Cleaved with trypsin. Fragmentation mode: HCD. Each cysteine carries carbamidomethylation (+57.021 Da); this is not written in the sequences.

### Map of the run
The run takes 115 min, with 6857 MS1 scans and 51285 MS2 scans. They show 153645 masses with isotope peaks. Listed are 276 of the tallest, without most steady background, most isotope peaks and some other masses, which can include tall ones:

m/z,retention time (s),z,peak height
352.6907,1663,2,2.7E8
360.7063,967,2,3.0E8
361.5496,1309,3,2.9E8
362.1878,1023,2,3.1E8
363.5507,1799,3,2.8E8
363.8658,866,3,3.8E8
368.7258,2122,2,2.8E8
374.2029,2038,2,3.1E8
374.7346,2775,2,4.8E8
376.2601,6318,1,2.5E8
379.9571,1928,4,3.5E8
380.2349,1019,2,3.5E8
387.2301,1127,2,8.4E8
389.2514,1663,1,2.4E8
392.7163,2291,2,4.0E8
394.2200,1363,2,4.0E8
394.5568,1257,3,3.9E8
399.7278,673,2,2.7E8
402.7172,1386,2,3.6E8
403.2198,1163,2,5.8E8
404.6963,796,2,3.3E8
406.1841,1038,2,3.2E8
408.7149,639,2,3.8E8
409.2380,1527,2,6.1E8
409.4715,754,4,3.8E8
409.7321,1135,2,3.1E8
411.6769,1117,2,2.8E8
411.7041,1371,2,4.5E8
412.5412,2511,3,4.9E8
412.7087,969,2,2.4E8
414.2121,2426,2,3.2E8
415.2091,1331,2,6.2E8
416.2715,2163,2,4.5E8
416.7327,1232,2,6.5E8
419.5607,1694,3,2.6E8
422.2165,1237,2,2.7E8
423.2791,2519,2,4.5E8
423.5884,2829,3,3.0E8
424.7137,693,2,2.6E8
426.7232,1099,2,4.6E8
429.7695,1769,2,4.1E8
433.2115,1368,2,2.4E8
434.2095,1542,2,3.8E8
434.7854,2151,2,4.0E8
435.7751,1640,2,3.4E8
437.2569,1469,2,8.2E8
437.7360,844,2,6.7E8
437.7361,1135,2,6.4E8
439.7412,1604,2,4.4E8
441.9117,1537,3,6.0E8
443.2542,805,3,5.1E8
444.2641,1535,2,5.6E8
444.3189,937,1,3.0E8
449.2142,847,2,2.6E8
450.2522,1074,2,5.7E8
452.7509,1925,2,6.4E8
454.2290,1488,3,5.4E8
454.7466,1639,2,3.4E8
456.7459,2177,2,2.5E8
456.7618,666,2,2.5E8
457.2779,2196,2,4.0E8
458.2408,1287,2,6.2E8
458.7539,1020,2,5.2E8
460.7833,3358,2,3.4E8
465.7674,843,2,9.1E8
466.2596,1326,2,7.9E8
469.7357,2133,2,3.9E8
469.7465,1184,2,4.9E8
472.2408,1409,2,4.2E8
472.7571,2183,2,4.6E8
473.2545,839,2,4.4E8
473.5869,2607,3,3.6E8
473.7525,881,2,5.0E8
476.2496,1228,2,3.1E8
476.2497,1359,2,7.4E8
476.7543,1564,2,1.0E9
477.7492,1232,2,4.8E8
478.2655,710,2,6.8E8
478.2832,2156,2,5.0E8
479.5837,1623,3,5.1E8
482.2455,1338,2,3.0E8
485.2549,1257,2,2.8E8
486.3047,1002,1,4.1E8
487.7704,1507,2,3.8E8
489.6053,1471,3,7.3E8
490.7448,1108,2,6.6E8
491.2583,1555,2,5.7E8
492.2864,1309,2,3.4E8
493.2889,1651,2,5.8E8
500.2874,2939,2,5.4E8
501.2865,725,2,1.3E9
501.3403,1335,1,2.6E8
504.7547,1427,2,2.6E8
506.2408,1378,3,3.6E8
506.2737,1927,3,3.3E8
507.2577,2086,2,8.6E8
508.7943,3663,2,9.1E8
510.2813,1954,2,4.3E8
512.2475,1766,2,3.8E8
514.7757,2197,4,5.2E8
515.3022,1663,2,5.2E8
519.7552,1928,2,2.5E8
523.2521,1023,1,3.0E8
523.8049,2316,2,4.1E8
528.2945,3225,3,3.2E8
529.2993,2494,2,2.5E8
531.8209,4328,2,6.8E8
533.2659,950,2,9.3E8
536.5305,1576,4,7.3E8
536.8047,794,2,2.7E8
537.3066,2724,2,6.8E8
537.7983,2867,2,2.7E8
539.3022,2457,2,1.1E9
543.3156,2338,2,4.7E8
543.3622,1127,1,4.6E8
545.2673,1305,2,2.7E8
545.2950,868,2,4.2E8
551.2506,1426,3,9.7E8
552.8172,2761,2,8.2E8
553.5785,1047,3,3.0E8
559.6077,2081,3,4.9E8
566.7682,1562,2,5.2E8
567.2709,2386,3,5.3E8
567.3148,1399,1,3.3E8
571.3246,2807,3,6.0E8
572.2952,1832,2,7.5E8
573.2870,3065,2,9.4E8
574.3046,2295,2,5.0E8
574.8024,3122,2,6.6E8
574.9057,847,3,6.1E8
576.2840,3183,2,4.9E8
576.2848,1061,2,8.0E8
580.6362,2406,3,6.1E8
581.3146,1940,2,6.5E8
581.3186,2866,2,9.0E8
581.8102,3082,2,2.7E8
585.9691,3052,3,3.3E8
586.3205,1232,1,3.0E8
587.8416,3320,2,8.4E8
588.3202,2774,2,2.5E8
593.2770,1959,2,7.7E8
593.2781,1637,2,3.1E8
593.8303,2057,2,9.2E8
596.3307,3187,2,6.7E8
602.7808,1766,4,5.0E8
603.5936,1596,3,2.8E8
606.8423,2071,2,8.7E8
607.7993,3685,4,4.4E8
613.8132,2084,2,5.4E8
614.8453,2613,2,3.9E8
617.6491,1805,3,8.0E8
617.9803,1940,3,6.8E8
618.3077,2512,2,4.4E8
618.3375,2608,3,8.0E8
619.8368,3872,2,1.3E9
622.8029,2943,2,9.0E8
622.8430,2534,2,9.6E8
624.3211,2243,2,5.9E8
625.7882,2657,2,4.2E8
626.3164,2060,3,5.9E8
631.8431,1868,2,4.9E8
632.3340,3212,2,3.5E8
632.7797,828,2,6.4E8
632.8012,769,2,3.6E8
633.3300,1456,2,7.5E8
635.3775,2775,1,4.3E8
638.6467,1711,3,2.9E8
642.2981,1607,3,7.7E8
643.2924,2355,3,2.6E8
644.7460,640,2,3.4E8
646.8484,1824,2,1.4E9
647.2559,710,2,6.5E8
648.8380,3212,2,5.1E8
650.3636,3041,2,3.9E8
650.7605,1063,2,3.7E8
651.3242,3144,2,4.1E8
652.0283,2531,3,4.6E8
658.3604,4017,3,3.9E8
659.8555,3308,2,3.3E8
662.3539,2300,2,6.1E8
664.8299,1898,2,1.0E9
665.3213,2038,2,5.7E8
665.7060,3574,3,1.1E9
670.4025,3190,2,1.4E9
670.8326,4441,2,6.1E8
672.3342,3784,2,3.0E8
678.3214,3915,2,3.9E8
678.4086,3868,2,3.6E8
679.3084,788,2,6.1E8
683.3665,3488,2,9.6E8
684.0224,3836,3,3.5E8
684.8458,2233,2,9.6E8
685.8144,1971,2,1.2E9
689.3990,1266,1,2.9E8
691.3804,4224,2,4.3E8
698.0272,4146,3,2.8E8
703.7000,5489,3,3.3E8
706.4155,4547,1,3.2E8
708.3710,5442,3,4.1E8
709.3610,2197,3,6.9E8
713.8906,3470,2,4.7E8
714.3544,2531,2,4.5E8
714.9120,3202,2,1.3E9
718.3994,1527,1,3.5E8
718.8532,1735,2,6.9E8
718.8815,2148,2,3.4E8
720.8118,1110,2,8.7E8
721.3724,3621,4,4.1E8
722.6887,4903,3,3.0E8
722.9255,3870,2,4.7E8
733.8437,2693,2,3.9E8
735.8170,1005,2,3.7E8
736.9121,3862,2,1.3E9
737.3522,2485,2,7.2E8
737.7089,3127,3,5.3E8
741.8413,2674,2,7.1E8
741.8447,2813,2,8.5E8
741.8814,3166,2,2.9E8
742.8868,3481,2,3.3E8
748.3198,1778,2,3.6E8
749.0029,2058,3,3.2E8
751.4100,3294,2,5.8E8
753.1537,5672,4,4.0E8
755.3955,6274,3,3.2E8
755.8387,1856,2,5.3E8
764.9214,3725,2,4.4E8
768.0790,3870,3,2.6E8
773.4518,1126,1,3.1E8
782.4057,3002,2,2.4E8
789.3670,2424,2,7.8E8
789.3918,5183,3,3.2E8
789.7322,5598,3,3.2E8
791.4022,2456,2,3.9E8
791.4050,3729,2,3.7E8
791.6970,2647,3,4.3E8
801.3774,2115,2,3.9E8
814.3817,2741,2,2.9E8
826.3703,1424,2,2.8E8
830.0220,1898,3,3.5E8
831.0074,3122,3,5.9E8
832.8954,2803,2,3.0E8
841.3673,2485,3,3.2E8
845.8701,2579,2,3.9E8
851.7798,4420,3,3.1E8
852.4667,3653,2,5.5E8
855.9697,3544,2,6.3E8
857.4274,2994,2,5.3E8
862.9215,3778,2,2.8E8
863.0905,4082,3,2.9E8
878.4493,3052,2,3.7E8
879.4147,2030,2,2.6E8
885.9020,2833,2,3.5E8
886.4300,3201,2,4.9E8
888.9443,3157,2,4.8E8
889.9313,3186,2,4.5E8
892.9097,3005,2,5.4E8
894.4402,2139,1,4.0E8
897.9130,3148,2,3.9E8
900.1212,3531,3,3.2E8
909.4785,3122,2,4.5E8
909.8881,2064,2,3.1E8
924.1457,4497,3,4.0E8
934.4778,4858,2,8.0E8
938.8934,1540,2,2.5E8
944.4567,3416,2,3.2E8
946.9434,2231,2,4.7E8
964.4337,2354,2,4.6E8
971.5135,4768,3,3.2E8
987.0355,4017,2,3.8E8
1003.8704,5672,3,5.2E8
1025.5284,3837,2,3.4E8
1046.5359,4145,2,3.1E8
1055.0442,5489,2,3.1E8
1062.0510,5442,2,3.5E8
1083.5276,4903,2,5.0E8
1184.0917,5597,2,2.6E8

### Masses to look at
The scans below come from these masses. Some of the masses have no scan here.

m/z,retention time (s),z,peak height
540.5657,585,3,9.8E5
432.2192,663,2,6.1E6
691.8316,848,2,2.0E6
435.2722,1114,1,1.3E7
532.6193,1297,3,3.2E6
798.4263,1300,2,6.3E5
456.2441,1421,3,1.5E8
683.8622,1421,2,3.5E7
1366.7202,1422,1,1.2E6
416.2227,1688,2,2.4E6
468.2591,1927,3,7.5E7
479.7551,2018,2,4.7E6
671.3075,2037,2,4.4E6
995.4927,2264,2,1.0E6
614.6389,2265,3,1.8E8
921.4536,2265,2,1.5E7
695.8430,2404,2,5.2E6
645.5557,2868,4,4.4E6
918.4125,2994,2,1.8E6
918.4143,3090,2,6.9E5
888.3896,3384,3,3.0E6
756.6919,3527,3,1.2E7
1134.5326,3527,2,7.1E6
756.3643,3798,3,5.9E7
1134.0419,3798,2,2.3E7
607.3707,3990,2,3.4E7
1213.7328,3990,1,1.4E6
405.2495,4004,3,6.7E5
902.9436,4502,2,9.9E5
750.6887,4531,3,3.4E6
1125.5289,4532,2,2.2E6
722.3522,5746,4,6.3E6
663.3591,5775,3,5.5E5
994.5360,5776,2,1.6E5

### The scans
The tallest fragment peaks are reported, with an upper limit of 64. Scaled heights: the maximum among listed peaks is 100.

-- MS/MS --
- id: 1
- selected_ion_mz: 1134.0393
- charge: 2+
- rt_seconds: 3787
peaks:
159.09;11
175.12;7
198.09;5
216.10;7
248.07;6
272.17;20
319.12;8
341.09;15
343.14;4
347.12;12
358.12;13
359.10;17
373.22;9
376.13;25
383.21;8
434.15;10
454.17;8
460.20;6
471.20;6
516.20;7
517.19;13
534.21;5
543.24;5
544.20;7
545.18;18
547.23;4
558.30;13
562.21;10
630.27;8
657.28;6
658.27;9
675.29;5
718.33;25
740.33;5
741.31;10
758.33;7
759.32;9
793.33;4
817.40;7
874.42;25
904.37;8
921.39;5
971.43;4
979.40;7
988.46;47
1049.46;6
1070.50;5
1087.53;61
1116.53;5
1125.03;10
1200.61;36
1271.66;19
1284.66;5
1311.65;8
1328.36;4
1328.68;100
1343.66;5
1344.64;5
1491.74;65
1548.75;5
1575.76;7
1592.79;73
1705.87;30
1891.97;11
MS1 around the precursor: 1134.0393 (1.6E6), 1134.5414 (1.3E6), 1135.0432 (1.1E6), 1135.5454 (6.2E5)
Assigned peaks: 175.12 [y1 +R], 272.17 [y2 +P], 373.22 [y3 +T], 558.30 [y5 +GQ], 718.33 [y6 +C], 817.40 [y7 +V], 874.42 [y8 +G], 988.46 [y9 +N], 1087.53 [y10 +V], 1200.61 [y11 +I], 1271.66 [y12 +A], 1328.68 [y13 +G], 1491.74 [y14 +Y], 1592.79 [y15 +T], 1705.87 [y16 +L], 216.10 [b2 +QS], 376.13 [b3 +C], 562.21 [b4 +W], 675.29 [b5 +L], 971.43 [y9-NH3], 1070.50 [y10-NH3], 1311.65 [y13-NH3], 1575.76 [y15-NH3], 198.09 [b2-H2O], 358.12 [b3-H2O], 359.10 [b3-NH3], 544.20 [b4-H2O], 545.18 [b4-NH3], 657.28 [b5-H2O], 658.27 [b5-NH3], 758.33 [b6-H2O], 759.32 [b6-NH3], 921.39 [b7-H2O], 979.40 [b8-NH3], 1049.46 [b9-H2O], 534.21 [a4], 1125.03 [prec-H2O++], 248.07 [int. SC], 319.12 [int. CW-CO], 347.12 [int. CW], 434.15 [int. SCW], 460.20 [int. CWL], 547.23 [int. SCWL], 159.09 [imm(W)]
Candidate: QSCWLTYGAIVNGVCGQTPR (high)

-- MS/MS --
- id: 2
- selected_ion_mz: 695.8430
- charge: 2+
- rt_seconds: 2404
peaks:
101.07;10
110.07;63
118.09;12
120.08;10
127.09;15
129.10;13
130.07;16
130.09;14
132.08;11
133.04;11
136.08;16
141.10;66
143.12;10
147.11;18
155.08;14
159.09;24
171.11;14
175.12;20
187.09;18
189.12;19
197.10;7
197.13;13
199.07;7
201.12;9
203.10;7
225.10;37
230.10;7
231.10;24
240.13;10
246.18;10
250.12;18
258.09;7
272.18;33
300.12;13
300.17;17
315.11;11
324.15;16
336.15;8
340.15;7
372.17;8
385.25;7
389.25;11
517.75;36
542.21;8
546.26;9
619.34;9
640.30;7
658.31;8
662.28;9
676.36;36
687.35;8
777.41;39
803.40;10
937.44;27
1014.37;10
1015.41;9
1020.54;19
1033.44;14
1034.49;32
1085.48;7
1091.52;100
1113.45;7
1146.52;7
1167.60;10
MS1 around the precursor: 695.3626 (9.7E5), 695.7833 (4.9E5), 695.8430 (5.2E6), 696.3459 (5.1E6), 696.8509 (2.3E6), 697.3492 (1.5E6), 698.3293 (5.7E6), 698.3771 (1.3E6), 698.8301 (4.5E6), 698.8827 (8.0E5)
Assigned peaks: 175.12 [y1 +R], 389.25 [y3 +TI], 619.34 [y5 +TE], 676.36 [y6 +G], 777.41 [y7 +T], 937.44 [y8 +C], 1034.49 [y9 +P], 517.75 [y9++], 1091.52 [y10 +G], 546.26 [y10++], 300.17 [b2 +LW], 1085.48 [b10-H2O], 272.18 [a2], 315.11 [int. GPC], 133.04 [imm(C(cam))], 159.09 [imm(W)]
Candidate: LWGPCTGTETIR (high)

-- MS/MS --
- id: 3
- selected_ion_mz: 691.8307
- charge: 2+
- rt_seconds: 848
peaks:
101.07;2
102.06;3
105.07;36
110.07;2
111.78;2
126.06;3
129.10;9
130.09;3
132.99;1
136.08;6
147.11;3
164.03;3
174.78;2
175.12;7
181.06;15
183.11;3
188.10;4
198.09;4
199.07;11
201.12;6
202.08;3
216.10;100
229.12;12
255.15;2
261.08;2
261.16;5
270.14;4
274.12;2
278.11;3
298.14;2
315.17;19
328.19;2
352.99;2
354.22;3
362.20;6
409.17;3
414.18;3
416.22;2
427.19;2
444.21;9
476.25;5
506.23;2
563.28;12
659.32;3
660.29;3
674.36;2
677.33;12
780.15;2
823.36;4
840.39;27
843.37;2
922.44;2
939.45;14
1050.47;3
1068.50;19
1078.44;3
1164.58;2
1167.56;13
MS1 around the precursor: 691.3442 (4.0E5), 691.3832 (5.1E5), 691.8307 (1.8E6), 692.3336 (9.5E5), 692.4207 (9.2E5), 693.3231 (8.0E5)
Assigned peaks: 147.11 [y1 +K], 261.16 [y2 +N], 362.20 [y3 +T], 476.25 [y4 +N], 563.28 [y5 +S], 677.33 [y6 +N], 840.39 [y7 +Y], 939.45 [y8 +V], 1068.50 [y9 +E], 1167.56 [y10 +V], 216.10 [b2 +SQ], 315.17 [b3 +V], 444.21 [b4 +E], 129.10 [y1-H2O], 130.09 [y1-NH3], 659.32 [y6-H2O], 660.29 [y6-NH3], 823.36 [y7-NH3], 198.09 [b2-H2O], 199.07 [b2-NH3], 298.14 [b3-NH3], 427.19 [b4-NH3], 188.10 [a2], 416.22 [a4], 201.12 [int. VE-CO], 202.08 [int. NS], 229.12 [int. VE], 278.11 [int. YN], 328.19 [int. VEV], 506.23 [int. EVYN], 101.07 [imm(Q)], 102.06 [imm(E)], 136.08 [imm(Y)]
Candidate: SQVEVYNSNTNK (high)

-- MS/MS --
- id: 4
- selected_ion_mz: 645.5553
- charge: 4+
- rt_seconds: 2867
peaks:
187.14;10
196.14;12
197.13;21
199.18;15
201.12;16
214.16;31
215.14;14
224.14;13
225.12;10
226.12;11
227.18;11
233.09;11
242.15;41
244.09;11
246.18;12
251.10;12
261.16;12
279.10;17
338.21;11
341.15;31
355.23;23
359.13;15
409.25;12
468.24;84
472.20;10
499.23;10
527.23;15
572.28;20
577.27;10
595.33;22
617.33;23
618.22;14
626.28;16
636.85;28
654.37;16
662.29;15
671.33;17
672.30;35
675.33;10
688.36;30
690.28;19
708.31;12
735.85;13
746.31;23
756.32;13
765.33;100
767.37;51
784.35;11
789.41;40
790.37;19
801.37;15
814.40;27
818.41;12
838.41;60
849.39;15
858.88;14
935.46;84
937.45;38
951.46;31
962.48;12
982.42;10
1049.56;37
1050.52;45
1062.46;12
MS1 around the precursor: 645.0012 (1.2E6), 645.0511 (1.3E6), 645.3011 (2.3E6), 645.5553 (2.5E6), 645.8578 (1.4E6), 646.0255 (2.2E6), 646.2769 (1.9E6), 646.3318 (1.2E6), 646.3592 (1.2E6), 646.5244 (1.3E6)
Assigned peaks: no assignments
Candidate: unknown

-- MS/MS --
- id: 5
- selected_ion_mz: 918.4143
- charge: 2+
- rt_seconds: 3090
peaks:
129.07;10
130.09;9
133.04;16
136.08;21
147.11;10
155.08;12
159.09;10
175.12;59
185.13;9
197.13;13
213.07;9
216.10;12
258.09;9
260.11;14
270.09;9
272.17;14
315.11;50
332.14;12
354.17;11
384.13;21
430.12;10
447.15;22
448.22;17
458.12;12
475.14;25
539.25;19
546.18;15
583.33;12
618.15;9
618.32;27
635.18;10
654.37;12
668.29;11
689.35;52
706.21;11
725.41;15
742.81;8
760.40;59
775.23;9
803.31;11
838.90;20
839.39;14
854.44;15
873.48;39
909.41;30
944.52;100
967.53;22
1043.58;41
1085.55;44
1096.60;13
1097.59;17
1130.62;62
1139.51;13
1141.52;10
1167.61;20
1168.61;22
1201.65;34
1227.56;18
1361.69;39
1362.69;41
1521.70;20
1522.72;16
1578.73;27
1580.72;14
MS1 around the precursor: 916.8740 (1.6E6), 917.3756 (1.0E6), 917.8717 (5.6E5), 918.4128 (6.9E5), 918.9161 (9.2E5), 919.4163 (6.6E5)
Assigned peaks: 175.12 [y1 +R], 448.22 [y4 +SAD], 618.32 [y6 +GL], 689.35 [y7 +A], 760.40 [y8 +A], 873.48 [y9 +L], 944.52 [y10 +A], 1043.58 [y11 +V], 1130.62 [y12 +S], 1201.65 [y13 +A], 1361.69 [y14 +C], 1521.70 [y15 +C], 1578.73 [y16 +G], 258.09 [b2 +CP], 315.11 [b3 +G], 475.14 [b4 +C], 635.18 [b5 +C], 706.21 [b6 +A], 775.23 [b7-H2O], 133.04 [a1], 447.15 [a4], 909.41 [prec-H2O++], 129.07 [int. AG], 155.08 [int. PG], 185.13 [int. AL], 546.18 [int. PGCCA], 1362.69 [y14 M+1]
Candidate: CPGCCASVALAAGLSADR (high)

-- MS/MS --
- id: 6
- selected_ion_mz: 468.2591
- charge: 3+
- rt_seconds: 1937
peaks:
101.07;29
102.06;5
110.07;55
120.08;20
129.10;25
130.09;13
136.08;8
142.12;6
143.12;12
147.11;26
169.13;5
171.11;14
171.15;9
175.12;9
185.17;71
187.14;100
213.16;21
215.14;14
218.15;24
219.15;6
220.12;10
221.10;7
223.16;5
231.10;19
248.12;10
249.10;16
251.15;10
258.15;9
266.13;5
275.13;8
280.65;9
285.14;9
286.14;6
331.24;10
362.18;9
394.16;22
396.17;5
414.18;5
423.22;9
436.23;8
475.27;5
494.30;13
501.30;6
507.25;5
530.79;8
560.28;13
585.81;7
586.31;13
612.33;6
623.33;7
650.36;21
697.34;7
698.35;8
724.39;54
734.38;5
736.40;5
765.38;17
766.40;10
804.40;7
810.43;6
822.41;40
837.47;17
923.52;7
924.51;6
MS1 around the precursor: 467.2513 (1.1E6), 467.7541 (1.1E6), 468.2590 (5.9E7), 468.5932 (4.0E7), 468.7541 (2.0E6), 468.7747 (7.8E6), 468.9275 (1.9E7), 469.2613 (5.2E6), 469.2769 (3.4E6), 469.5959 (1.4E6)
Assigned peaks: no assignments
Candidate: unidentified

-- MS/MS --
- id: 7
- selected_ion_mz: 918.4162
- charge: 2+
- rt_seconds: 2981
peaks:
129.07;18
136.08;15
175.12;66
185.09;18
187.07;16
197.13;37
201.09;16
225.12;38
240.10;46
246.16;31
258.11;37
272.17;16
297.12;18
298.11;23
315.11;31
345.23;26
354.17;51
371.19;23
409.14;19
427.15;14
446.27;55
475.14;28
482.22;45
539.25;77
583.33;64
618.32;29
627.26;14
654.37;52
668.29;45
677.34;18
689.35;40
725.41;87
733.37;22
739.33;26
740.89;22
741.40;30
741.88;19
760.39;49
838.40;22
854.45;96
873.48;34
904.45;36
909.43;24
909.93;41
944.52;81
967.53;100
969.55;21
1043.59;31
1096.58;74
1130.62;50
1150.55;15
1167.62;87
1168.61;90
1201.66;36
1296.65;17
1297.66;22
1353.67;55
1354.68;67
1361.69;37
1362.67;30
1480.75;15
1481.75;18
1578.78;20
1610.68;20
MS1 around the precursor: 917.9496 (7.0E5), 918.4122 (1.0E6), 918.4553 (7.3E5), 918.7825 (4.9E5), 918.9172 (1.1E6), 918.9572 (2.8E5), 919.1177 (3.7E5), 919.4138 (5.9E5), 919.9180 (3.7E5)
Same precursor as scan 5, but 2 min earlier. Recurring here: that scan's y7, y8, y9, y10, y11, y12, y13 and y14.
Assigned peaks: 175.12 [y1 +R], 618.32 [y6], 689.35 [y7 +A], 760.39 [y8 +A], 873.48 [y9 +L], 944.52 [y10 +A], 1043.59 [y11 +V], 1130.62 [y12 +S], 1201.66 [y13 +A], 1361.69 [y14 +C], 838.40 [y17++ +PGC], 315.11 [b3 +CPG], 475.14 [b4 +C]
Candidate: CPGCCASVALAAGLSADR (high)

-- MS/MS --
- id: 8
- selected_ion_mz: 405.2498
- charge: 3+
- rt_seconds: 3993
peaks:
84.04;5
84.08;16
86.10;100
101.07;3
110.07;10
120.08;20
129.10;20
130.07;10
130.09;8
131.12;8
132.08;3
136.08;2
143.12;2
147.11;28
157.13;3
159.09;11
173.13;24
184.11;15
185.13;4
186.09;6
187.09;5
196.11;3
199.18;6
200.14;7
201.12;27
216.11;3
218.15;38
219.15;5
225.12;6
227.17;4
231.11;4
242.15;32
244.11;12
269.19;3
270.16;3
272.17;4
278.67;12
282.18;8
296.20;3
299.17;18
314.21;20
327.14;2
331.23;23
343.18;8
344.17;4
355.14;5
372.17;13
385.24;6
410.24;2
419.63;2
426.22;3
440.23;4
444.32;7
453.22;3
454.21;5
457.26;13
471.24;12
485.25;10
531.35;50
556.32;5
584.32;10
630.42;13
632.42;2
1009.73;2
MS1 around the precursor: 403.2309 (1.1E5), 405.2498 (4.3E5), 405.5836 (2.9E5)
Assigned peaks: 147.11 [y1 +K], 218.15 [y2 +A], 331.23 [y3 +L], 444.32 [y4 +L], 531.35 [y5 +S], 630.42 [y6 +V], 242.15 [b2 +IQ], 299.17 [b3 +G], 485.25 [b4 +W], 584.32 [b5 +V], 129.10 [y1-H2O], 130.09 [y1-NH3], 200.14 [y2-H2O], 201.12 [y2-NH3], 314.21 [y3-NH3], 225.12 [b2-NH3], 457.26 [a4], 556.32 [a5], 157.13 [int. LA-CO], 185.13 [int. LA], 186.09 [int. QG], 199.18 [int. LL-CO], 216.11 [int. GW-CO], 227.17 [int. LL], 244.11 [int. GW], 343.18 [int. GWV], 372.17 [int. QGW], 385.24 [int. SLLA], 471.24 [int. QGWV], 84.04 [imm(Q-NH3)], 84.08 [imm(K-NH3)], 86.10 [imm(L/I)], 101.07 [imm(Q)], 159.09 [imm(W)]
Candidate: IQGWVVSLLAK (high)

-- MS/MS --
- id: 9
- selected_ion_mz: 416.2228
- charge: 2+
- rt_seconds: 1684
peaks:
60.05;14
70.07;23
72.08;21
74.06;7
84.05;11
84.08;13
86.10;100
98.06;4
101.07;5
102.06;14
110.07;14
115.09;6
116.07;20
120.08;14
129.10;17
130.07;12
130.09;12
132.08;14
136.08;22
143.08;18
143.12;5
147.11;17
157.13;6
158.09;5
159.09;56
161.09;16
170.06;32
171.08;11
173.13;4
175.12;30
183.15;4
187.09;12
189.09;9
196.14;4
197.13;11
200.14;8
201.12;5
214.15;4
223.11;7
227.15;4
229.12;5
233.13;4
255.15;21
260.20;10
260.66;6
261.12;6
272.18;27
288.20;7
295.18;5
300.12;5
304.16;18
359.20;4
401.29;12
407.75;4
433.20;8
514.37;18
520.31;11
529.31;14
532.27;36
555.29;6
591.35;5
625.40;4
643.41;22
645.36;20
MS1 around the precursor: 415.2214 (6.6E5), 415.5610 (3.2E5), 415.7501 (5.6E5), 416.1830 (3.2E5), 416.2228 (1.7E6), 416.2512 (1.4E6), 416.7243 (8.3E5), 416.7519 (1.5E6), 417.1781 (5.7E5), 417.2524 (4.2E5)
Assigned peaks: no assignments
Candidate: unknown

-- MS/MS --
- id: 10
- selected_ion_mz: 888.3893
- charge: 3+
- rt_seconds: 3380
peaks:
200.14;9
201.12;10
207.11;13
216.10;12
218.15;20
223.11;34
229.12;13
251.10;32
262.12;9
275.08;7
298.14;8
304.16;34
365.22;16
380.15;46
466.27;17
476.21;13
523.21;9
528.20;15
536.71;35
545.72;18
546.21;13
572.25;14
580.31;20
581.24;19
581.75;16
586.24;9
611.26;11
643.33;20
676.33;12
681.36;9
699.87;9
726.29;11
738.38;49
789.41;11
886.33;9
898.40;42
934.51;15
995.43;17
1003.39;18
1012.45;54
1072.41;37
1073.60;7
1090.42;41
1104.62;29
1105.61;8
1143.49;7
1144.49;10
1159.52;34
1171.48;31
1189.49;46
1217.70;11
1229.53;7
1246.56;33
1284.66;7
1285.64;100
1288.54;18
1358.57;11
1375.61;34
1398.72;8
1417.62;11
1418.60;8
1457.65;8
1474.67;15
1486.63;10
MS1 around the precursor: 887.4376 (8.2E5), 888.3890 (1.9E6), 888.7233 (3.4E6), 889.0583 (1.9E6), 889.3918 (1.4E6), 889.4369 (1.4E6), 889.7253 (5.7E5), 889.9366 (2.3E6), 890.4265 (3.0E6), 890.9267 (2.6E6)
Assigned peaks: 218.15 [y2 +AK], 365.22 [y3 +F], 466.27 [y4 +T], 580.31 [y5 +N], 681.36 [y6 +T], 738.38 [y7 +G], 898.40 [y8 +C], 1012.45 [y9 +N], 1159.52 [y10 +F], 1246.56 [y11 +S], 1375.61 [y12 +E], 1474.67 [y13 +V], 611.26 [b5], 726.29 [b6 +D], 1003.39 [b8 +YN], 1090.42 [b9 +S], 545.72 [b9++], 1189.49 [b10 +V], 1417.62 [b12 +VE], 200.14 [y2-H2O], 201.12 [y2-NH3], 995.43 [y9-NH3], 1229.53 [y11-NH3], 1358.57 [y12-NH3], 1457.65 [y13-NH3], 1072.41 [b9-H2O], 536.71 [b9-H2O++], 1171.48 [b10-H2O], 586.24 [b10-H2O++], 1486.63 [b13-H2O], 216.10 [int. TN], 229.12 [int. VE], 262.12 [int. FN], 275.08 [int. NC]
Candidate: WETGHDYNSVVESFNCGTNTFAK (high)

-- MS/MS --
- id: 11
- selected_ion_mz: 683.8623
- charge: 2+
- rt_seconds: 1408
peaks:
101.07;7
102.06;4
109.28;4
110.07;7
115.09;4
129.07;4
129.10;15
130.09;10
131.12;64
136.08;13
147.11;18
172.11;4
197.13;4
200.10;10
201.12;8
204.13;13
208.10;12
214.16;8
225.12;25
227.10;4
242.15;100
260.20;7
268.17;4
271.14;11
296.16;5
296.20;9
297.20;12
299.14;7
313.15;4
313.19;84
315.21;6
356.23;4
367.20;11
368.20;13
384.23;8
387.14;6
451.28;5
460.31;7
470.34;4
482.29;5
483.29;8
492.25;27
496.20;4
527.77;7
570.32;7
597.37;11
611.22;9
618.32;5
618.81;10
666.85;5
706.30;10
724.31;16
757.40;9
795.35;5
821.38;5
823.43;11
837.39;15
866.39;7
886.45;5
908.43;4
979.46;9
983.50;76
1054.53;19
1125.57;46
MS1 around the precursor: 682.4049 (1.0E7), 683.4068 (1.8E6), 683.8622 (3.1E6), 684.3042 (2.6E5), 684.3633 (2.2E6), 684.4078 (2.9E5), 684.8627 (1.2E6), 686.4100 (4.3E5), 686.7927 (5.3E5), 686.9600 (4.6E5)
Assigned peaks: 147.11 [y1 +K], 260.20 [y2 +L], 460.31 [y4 +SL], 597.37 [y5 +H], 757.40 [y6 +C], 886.45 [y7 +E], 983.50 [y8 +P], 492.25 [y8++], 1054.53 [y9 +A], 527.77 [y9++], 1125.57 [y10 +A], 242.15 [b2 +LQ], 313.19 [b3 +A], 384.23 [b4 +A], 129.10 [y1-H2O], 130.09 [y1-NH3], 618.32 [y11-H2O++], 618.81 [y11-NH3++], 225.12 [b2-NH3], 296.16 [b3-NH3], 367.20 [b4-NH3], 214.16 [a2], 356.23 [a4], 172.11 [int. QA-CO], 200.10 [int. QA], 201.12 [int. SL], 227.10 [int. PE], 271.14 [int. QAA], 387.14 [int. PEC], 724.31 [int. PECHSL], 101.07 [imm(Q)], 102.06 [imm(E)], 110.07 [imm(H)]
Candidate: LQAAPECHSLLK (high)

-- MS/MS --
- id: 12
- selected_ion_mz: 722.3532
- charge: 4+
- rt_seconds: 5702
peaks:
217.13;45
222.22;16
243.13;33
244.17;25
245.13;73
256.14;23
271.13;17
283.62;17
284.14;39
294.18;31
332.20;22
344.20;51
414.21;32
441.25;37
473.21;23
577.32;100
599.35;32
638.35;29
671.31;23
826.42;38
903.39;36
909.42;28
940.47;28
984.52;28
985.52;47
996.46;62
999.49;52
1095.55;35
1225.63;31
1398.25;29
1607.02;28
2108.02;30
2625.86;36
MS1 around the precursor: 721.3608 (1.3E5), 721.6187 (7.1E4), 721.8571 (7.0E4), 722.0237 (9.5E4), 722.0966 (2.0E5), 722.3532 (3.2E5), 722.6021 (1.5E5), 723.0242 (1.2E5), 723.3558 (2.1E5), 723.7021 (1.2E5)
Assigned peaks: no assignments
Candidate: no confident match

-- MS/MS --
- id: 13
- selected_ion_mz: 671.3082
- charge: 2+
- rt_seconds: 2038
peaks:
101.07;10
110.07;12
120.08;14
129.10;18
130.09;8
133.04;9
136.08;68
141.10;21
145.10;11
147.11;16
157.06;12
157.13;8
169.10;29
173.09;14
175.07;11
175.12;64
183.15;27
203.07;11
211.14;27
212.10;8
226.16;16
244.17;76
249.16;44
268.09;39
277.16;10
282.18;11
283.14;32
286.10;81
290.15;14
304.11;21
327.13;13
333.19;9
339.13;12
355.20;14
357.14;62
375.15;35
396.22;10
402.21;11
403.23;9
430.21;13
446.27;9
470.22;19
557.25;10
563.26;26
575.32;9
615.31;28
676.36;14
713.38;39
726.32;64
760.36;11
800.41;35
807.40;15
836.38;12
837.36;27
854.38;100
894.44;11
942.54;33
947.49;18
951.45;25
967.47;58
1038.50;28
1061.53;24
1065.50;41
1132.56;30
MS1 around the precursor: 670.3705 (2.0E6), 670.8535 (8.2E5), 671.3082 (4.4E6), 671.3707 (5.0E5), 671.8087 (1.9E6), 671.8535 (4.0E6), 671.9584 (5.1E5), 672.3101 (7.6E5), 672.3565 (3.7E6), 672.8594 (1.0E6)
Assigned peaks: 175.12 [y1 +R], 290.15 [y2 +D], 403.23 [y3 +I], 563.26 [y4 +C], 726.32 [y5 +Y], 854.38 [y6 +Q], 967.47 [y7 +I], 1038.50 [y8 +A], 203.07 [b2 +DS], 304.11 [b3 +T], 375.15 [b4 +A], 836.38 [y6-H2O], 837.36 [y6-NH3], 286.10 [b3-H2O], 357.14 [b4-H2O], 470.22 [b5-H2O], 175.07 [a2], 145.10 [int. TA-CO], 173.09 [int. TA], 101.07 [imm(Q)], 133.04 [imm(C(cam))], 136.08 [imm(Y)]
Candidate: DSTAIQYCIDR (high)
Probably co-isolated: LPANFSPTAAEPK [z=2] - 147.11 [y1], 211.14 [b2], 244.17 [y2], 282.18 [b3], 396.22 [b4], 713.38 [y7], 800.41 [y8], 947.49 [y9], 1061.53 [y10], 1132.56 [y11]

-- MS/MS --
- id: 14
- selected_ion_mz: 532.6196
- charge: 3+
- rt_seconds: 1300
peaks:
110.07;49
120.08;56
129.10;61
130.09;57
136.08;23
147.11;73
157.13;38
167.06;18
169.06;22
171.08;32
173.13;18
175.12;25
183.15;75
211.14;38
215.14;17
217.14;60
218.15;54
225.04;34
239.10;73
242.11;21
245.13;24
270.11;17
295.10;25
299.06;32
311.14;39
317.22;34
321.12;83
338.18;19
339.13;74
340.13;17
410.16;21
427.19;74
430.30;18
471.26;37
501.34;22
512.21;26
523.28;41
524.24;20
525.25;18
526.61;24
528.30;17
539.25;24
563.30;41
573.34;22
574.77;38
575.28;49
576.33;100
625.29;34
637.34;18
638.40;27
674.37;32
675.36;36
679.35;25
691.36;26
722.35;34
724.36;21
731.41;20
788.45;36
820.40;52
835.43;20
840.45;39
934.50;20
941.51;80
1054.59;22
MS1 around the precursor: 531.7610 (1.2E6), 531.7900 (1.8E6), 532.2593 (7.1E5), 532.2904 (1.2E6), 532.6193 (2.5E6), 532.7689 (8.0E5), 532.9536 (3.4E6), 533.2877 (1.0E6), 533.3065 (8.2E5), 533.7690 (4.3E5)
Assigned peaks: 147.11 [y1 +K], 218.15 [y2 +A], 317.22 [y3 +V], 430.30 [y4 +I], 501.34 [y5 +A], 638.40 [y6 +H], 840.45 [y8 +SD], 941.51 [y9 +T], 471.26 [y9++], 1054.59 [y10 +L], 576.33 [y11++ +P], 129.10 [y1-H2O], 130.09 [y1-NH3], 169.06 [b2-NH3], 270.11 [b3-NH3], 427.19 [b5-H2O], 524.24 [b6-H2O], 637.34 [b7-H2O], 539.25 [b11-H2O++], 574.77 [b12-H2O++], 526.61 [prec-H2O+++], 340.13 [int. SDH], 110.07 [imm(H)]
Candidate: QGTSAPLTSDHAIVAK (high)

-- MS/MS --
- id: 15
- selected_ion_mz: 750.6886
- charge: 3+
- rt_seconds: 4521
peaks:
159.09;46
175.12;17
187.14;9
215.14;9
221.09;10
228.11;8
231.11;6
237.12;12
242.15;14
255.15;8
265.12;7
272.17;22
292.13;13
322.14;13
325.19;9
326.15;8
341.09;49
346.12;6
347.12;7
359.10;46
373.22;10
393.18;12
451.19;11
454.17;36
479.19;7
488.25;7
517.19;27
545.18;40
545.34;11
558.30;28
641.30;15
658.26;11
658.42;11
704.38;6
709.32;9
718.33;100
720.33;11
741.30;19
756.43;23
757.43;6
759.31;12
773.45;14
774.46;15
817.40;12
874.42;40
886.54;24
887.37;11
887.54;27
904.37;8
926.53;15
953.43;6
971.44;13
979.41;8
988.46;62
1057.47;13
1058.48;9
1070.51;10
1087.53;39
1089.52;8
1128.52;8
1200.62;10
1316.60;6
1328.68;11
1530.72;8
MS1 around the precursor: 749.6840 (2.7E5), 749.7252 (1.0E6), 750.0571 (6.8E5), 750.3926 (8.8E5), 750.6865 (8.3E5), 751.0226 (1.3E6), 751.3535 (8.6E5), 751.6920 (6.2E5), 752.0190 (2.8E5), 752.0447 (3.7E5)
Against scan 1, the neutral mass is about 17.02 Da lighter. Shared peaks include scan 1's y5, y6, y7, y8, y9, y10, y11 and y13. Shifted by that mass: that scan's b3 to 359.10, b4 to 545.18.
Assigned peaks: 175.12 [y1 +R], 272.17 [y2 +P], 373.22 [y3 +T], 558.30 [y5 +GQ], 718.33 [y6 +C], 817.40 [y7 +V], 874.42 [y8 +G], 988.46 [y9 +N], 1087.53 [y10 +V], 1200.62 [y11 +I], 1328.68 [y13 +GA], 359.10 [b3 +[Gln->pyro-Glu]-QSC], 545.18 [b4 +W], 759.31 [b6 +LT], 979.41 [b8 +YG], 255.15 [y2-NH3], 971.44 [y9-NH3], 1070.51 [y10-NH3], 341.09 [b3-H2O], 741.30 [b6-H2O], 904.37 [b7-H2O], 517.19 [a4], 187.14 [int. LT-CO], 215.14 [int. LT], 221.09 [int. YG], 237.12 [int. TY-CO], 242.15 [int. GAI], 265.12 [int. TY], 292.13 [int. YGA], 322.14 [int. TYG], 346.12 [int. CGQ], 347.12 [int. CW], 393.18 [int. TYGA], 159.09 [imm(W)]
Candidate: [Gln->pyro-Glu]-QSCWLTYGAIVNGVCGQTPR (high)
Probably co-isolated: QFGYLILTTSAGIMDHEEAR [z=3] - 641.30 [y5], 887.37 [y7], 1316.60 [y12], 1530.72 [y14]

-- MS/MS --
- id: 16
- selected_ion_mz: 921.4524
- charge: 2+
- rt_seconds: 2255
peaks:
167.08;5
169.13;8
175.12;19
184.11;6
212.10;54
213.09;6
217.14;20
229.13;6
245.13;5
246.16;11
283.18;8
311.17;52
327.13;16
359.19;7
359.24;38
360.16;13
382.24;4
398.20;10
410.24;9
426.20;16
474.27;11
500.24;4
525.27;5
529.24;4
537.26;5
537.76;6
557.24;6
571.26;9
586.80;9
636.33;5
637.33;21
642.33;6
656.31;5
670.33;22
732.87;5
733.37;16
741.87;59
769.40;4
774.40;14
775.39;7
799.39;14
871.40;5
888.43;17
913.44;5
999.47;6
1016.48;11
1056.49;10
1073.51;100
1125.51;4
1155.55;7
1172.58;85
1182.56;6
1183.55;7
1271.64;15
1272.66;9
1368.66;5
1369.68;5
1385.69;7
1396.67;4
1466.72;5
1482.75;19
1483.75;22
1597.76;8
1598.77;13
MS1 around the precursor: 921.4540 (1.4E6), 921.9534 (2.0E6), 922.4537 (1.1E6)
Assigned peaks: 175.12 [y1 +R], 246.16 [y2 +A], 359.24 [y3 +I], 474.27 [y4 +D], 637.33 [y5 +Y], 774.40 [y6 +H], 888.43 [y7 +N], 1016.48 [y8 +Q], 1073.51 [y9 +G], 537.26 [y9++], 1172.58 [y10 +V], 586.80 [y10++], 1271.64 [y11 +V], 636.33 [y11++], 1385.69 [y12 +N], 1482.75 [y13 +P], 741.87 [y13++], 1597.76 [y14 +D], 799.39 [y14++], 245.13 [b2 +IM], 360.16 [b3 +D], 571.26 [b5 +PN], 670.33 [b6 +V], 769.40 [b7 +V], 1368.66 [b12], 229.13 [y2-NH3], 871.40 [y7-NH3], 999.47 [y8-NH3], 500.24 [y8-NH3++], 1056.49 [y9-NH3], 1155.55 [y10-NH3], 732.87 [y13-H2O++], 733.37 [y13-NH3++], 217.14 [a2], 642.33 [a6], 184.11 [int. PN-CO], 212.10 [int. PN], 213.09 [int. DP], 311.17 [int. PNV], 327.13 [int. DPN], 410.24 [int. PNVV], 426.20 [int. DPNV], 529.24 [int. HYDI], 537.76 [y9++ M+1], 1483.75 [y13 M+1], 1598.77 [y14 M+1]
Candidate: IMDPNVVGQNHYDIAR (high)

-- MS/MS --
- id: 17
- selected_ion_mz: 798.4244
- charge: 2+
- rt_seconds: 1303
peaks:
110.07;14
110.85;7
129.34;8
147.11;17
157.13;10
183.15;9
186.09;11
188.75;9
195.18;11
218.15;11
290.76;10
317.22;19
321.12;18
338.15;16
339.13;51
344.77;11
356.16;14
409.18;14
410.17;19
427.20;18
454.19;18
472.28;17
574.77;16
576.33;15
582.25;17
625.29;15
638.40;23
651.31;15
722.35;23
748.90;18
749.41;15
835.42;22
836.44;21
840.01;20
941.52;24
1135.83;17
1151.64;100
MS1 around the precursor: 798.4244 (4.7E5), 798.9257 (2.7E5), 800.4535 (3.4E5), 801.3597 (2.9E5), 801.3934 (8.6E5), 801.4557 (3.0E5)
The same neutral mass as scan 14, in a different charge state and at about the same time. Recurring here: scan 14's y1, y2, y3, y6, y9 and y11++.
Assigned peaks: 147.11 [y1 +K], 218.15 [y2 +A], 317.22 [y3 +V], 638.40 [y6 +HAI], 941.52 [y9 +TSD], 1151.64 [y11 +PL], 576.33 [y11++], 186.09 [b2 +QG], 356.16 [b4-H2O], 427.20 [b5-H2O], 574.77 [b12-H2O++], 651.31 [int. PLTSDH], 110.07 [imm(H)]
Candidate: QGTSAPLTSDHAIVAK (fairly high)

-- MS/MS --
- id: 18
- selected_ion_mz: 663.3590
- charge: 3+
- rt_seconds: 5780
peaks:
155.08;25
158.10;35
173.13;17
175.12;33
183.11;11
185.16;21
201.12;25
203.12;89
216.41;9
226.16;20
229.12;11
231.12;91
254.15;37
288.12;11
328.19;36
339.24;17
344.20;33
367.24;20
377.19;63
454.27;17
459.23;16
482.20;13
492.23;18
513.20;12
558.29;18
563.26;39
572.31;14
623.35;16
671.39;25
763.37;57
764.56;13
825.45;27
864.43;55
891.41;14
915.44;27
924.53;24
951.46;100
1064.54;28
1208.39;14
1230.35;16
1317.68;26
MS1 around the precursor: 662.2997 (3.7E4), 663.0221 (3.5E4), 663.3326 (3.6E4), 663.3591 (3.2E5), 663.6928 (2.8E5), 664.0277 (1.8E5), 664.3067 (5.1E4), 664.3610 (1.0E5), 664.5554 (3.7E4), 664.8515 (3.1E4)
Assigned peaks: 175.12 [y1 +R], 377.19 [y3 +MA], 492.23 [y4 +D], 563.26 [y5 +A], 763.37 [y7 +VT], 864.43 [y8 +T], 951.46 [y9 +S], 1064.54 [y10 +I], 1317.68 [y13 +PGV], 231.12 [b2 +MV], 344.20 [b3 +L], 558.29 [b5 +VD], 671.39 [b6 +L], 825.45 [b8 +PG], 924.53 [b9 +V], 203.12 [a2], 155.08 [int. PG], 173.13 [int. IS-CO], 183.11 [int. IS-H2O], 201.12 [int. IS], 229.12 [int. DL], 254.15 [int. PGV], 288.12 [int. TAD], 328.19 [int. LVD], 367.24 [int. LPGV], 454.27 [int. PGVIS]
Candidate: MVLVDLPGVISTVTADMAR (high)

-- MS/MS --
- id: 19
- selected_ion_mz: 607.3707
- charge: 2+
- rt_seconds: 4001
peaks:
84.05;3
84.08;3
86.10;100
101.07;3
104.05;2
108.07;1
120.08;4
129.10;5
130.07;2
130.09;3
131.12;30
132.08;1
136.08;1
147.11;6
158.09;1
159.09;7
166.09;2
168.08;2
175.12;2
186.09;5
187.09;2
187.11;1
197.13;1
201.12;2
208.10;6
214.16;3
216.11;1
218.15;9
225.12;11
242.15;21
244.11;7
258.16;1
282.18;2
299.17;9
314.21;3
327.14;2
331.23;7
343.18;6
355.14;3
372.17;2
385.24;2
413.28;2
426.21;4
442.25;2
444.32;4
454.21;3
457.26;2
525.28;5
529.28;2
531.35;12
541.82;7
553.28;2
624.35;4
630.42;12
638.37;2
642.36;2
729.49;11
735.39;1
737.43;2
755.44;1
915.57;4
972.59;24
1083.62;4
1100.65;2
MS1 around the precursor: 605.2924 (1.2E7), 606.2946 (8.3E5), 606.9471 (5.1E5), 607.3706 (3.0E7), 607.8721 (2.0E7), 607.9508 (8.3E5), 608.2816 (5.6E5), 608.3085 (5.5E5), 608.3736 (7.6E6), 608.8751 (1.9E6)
The same neutral mass as scan 8, in a different charge state and at about the same time. Recurring here: that scan's b2, b3, y1, y2, y3, y4, y5 and y6.
Assigned peaks: 147.11 [y1 +K], 218.15 [y2 +A], 331.23 [y3 +L], 444.32 [y4 +L], 531.35 [y5 +S], 630.42 [y6 +V], 729.49 [y7 +V], 915.57 [y8 +W], 972.59 [y9 +G], 1100.65 [y10 +Q], 242.15 [b2 +IQ], 299.17 [b3 +G], 129.10 [y1-H2O], 130.09 [y1-NH3], 201.12 [y2-NH3], 314.21 [y3-NH3], 1083.62 [y10-NH3], 541.82 [y10-H2O++], 225.12 [b2-NH3], 214.16 [a2], 158.09 [int. QG-CO], 186.09 [int. QG], 187.11 [int. VS], 216.11 [int. GW-CO], 244.11 [int. GW], 343.18 [int. GWV], 372.17 [int. QGW], 385.24 [int. SLLA], 413.28 [int. VSLL], 442.25 [int. GWVV], 84.05 [imm(Q-NH3)], 84.08 [imm(K-NH3)], 86.10 [imm(L/I)], 101.07 [imm(Q)], 159.09 [imm(W)]
Candidate: IQGWVVSLLAK (high)

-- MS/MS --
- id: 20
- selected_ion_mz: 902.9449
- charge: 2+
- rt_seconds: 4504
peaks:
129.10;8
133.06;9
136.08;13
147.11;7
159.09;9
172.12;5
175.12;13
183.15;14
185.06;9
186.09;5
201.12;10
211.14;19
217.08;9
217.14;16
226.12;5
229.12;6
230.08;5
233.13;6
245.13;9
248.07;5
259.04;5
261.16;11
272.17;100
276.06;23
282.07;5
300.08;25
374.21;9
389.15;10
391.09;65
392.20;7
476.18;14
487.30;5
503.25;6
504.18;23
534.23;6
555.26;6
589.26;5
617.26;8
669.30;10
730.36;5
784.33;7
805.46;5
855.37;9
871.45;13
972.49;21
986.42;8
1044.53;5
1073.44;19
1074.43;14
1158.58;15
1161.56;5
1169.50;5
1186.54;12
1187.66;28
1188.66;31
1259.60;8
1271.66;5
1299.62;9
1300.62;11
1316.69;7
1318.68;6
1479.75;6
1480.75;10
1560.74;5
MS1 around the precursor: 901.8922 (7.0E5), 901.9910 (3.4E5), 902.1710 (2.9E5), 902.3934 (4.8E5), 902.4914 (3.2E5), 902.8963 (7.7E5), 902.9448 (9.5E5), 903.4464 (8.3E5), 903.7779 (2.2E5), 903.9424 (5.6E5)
Assigned peaks: 175.12 [y1 +R], 272.17 [y2 +P], 871.45 [y7], 972.49 [y8 +T], 1158.58 [y9 +W], 1271.66 [y10 +L], 1560.74 [y13 +SSD], 245.13 [b2 +ML], 534.23 [b5 +SSD], 217.14 [a2], 159.09 [imm(W)]
Candidate: MLSSDLWTWVQADPR (high)
Probably co-isolated: DCDILLSMADNYMNK [z=2] - 147.11 [y1], 261.16 [y2], 276.06 [b2], 391.09 [b3], 392.20 [y3], 504.18 [b4], 555.26 [y4], 617.26 [b5], 669.30 [y5], 855.37 [y7], 986.42 [y8], 1073.44 [y9]

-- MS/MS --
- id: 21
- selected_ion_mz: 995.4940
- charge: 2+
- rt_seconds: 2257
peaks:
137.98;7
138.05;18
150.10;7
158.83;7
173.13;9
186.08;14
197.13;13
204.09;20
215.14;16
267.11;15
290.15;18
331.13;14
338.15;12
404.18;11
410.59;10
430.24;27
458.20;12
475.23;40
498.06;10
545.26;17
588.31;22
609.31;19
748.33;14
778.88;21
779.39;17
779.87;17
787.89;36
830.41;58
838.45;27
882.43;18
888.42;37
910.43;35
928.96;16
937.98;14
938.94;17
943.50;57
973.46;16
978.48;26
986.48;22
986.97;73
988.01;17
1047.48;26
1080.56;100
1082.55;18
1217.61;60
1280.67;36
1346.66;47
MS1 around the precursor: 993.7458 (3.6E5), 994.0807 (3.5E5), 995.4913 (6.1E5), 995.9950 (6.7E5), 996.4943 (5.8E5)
Assigned peaks: 290.15 [y2 +RD], 404.18 [y3 +N], 475.23 [y4 +A], 588.31 [y5 +I], 830.41 [y7 +NQ], 943.50 [y8 +L], 1080.56 [y9 +H], 1217.61 [y10 +H], 609.31 [y10++], 1346.66 [y11 +E], 888.42 [y15++], 938.94 [y16++ +T], 215.14 [b2 +LT], 545.26 [b5 +SDQ], 910.43 [b8 +VEH], 1047.48 [b9 +H], 928.96 [b16++], 458.20 [y4-NH3], 778.88 [y13-NH3++], 197.13 [b2-H2O], 882.43 [a8], 986.48 [prec-H2O++], 986.97 [prec-NH3++], 267.11 [int. EH], 331.13 [int. SDQ]
Candidate: LTSDQVEHHLNQIANRD (high)

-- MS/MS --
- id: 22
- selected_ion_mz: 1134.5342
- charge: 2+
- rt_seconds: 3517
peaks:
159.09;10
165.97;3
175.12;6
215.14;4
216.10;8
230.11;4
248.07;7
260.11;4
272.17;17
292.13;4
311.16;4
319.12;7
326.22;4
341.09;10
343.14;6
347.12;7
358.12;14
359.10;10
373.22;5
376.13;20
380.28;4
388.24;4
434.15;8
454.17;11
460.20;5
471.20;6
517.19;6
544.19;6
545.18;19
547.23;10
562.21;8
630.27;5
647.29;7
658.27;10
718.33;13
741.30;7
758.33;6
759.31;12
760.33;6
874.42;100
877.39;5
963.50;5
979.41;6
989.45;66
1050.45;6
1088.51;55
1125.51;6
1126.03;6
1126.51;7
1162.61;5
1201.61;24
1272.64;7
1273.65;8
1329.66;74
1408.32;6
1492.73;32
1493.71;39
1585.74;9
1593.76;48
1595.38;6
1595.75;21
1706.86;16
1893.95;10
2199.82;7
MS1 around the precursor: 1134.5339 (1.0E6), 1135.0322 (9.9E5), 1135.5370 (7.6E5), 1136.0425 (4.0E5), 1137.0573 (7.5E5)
Against scan 1, this peptide measures about 0.99 Da heavier. The peaks in common include that scan's b2, b3, b4, y1, y2, y3, y6 and y8. Shifted by that mass: that scan's y9 to 989.45, y10 to 1088.51, y11 to 1201.61, y12 to 1272.64, y13 to 1329.66.
Assigned peaks: 175.12 [y1 +R], 272.17 [y2 +P], 373.22 [y3 +T], 718.33 [y6 +CGQ], 874.42 [y8 +GV], 989.45 [y9 +N[Deamidated]], 1088.51 [y10 +V], 1201.61 [y11 +I], 1272.64 [y12 +A], 1329.66 [y13 +G], 1492.73 [y14 +Y], 1593.76 [y15 +T], 1706.86 [y16 +L], 216.10 [b2 +QS], 376.13 [b3 +C], 562.21 [b4 +W], 358.12 [b3-H2O], 359.10 [b3-NH3], 544.19 [b4-H2O], 545.18 [b4-NH3], 658.27 [b5-NH3], 758.33 [b6-H2O], 759.31 [b6-NH3], 979.41 [b8-NH3], 1050.45 [b9-NH3], 1125.51 [prec-H2O++], 1126.03 [prec-NH3++], 215.14 [int. LT], 230.11 [int. QT], 248.07 [int. SC], 260.11 [int. VC], 292.13 [int. YGA], 319.12 [int. CW-CO], 347.12 [int. CW], 434.15 [int. SCW], 460.20 [int. CWL], 547.23 [int. SCWL], 159.09 [imm(W)], 1273.65 [y12 M+1]
Candidate: QSCWLTYGAIVN[Deamidated]GVCGQTPR (high)

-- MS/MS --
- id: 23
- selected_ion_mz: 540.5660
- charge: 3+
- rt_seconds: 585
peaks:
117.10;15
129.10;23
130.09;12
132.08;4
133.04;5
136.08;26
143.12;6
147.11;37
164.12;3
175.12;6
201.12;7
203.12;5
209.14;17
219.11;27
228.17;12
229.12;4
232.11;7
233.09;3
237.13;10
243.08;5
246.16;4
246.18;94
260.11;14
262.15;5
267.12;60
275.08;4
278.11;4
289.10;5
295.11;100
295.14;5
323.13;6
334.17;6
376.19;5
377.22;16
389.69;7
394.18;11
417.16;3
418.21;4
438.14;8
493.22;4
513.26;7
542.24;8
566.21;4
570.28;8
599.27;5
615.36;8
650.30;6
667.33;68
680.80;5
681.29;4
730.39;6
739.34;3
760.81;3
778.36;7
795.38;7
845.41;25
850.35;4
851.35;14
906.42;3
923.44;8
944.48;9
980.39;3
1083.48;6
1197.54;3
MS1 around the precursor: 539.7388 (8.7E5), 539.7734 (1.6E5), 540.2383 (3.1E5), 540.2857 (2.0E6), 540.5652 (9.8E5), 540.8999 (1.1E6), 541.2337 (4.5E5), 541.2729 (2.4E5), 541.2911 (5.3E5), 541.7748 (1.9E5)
Assigned peaks: 175.12 [y1 +R], 262.15 [y2 +S], 376.19 [y3 +N], 513.26 [y4 +H], 570.28 [y5 +G], 667.33 [y6 +P], 334.17 [y6++], 795.38 [y7 +Q], 923.44 [y8 +Q], 1083.48 [y9 +C], 542.24 [y9++], 599.27 [y10++ +N], 680.80 [y11++ +Y], 760.81 [y12++ +C], 260.11 [b2 +VC], 650.30 [y6-NH3], 778.36 [y7-NH3], 389.69 [y7-NH3++], 906.42 [y8-NH3], 232.11 [a2], 417.16 [int. CQQ], 438.14 [int. CYN], 493.22 [int. PGHNS], 566.21 [int. YNCQ], 133.04 [imm(C(cam))], 136.08 [imm(Y)]
Candidate: VCYNCQQPGHNSR (high)

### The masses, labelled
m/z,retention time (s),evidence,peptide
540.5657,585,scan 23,VCYNCQQPGHNSR
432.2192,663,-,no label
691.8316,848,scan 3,SQVEVYNSNTNK
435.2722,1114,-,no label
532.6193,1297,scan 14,QGTSAPLTSDHAIVAK
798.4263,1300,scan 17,QGTSAPLTSDHAIVAK
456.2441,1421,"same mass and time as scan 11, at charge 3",LQAAPECHSLLK
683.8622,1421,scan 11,LQAAPECHSLLK
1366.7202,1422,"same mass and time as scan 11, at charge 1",LQAAPECHSLLK
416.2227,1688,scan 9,no label
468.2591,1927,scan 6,no label
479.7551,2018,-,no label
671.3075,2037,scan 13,DSTAIQYCIDR
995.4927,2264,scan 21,LTSDQVEHHLNQIANRD
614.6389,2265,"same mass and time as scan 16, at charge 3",IMDPNVVGQNHYDIAR
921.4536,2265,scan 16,IMDPNVVGQNHYDIAR
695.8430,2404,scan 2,LWGPCTGTETIR
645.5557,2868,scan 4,no label
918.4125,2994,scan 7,CPGCCASVALAAGLSADR
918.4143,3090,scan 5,CPGCCASVALAAGLSADR
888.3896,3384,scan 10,WETGHDYNSVVESFNCGTNTFAK
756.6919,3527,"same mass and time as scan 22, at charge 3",QSCWLTYGAIVN[Deamidated]GVCGQTPR
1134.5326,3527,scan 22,QSCWLTYGAIVN[Deamidated]GVCGQTPR
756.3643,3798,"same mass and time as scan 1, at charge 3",QSCWLTYGAIVNGVCGQTPR
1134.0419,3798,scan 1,QSCWLTYGAIVNGVCGQTPR
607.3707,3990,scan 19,IQGWVVSLLAK
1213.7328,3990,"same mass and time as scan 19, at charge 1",IQGWVVSLLAK
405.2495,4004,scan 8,IQGWVVSLLAK
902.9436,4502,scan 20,MLSSDLWTWVQADPR
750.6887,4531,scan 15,[Gln->pyro-Glu]-QSCWLTYGAIVNGVCGQTPR
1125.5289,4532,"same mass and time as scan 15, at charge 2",[Gln->pyro-Glu]-QSCWLTYGAIVNGVCGQTPR
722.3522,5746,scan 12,no label
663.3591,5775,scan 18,MVLVDLPGVISTVTADMAR
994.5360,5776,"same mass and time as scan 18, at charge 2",MVLVDLPGVISTVTADMAR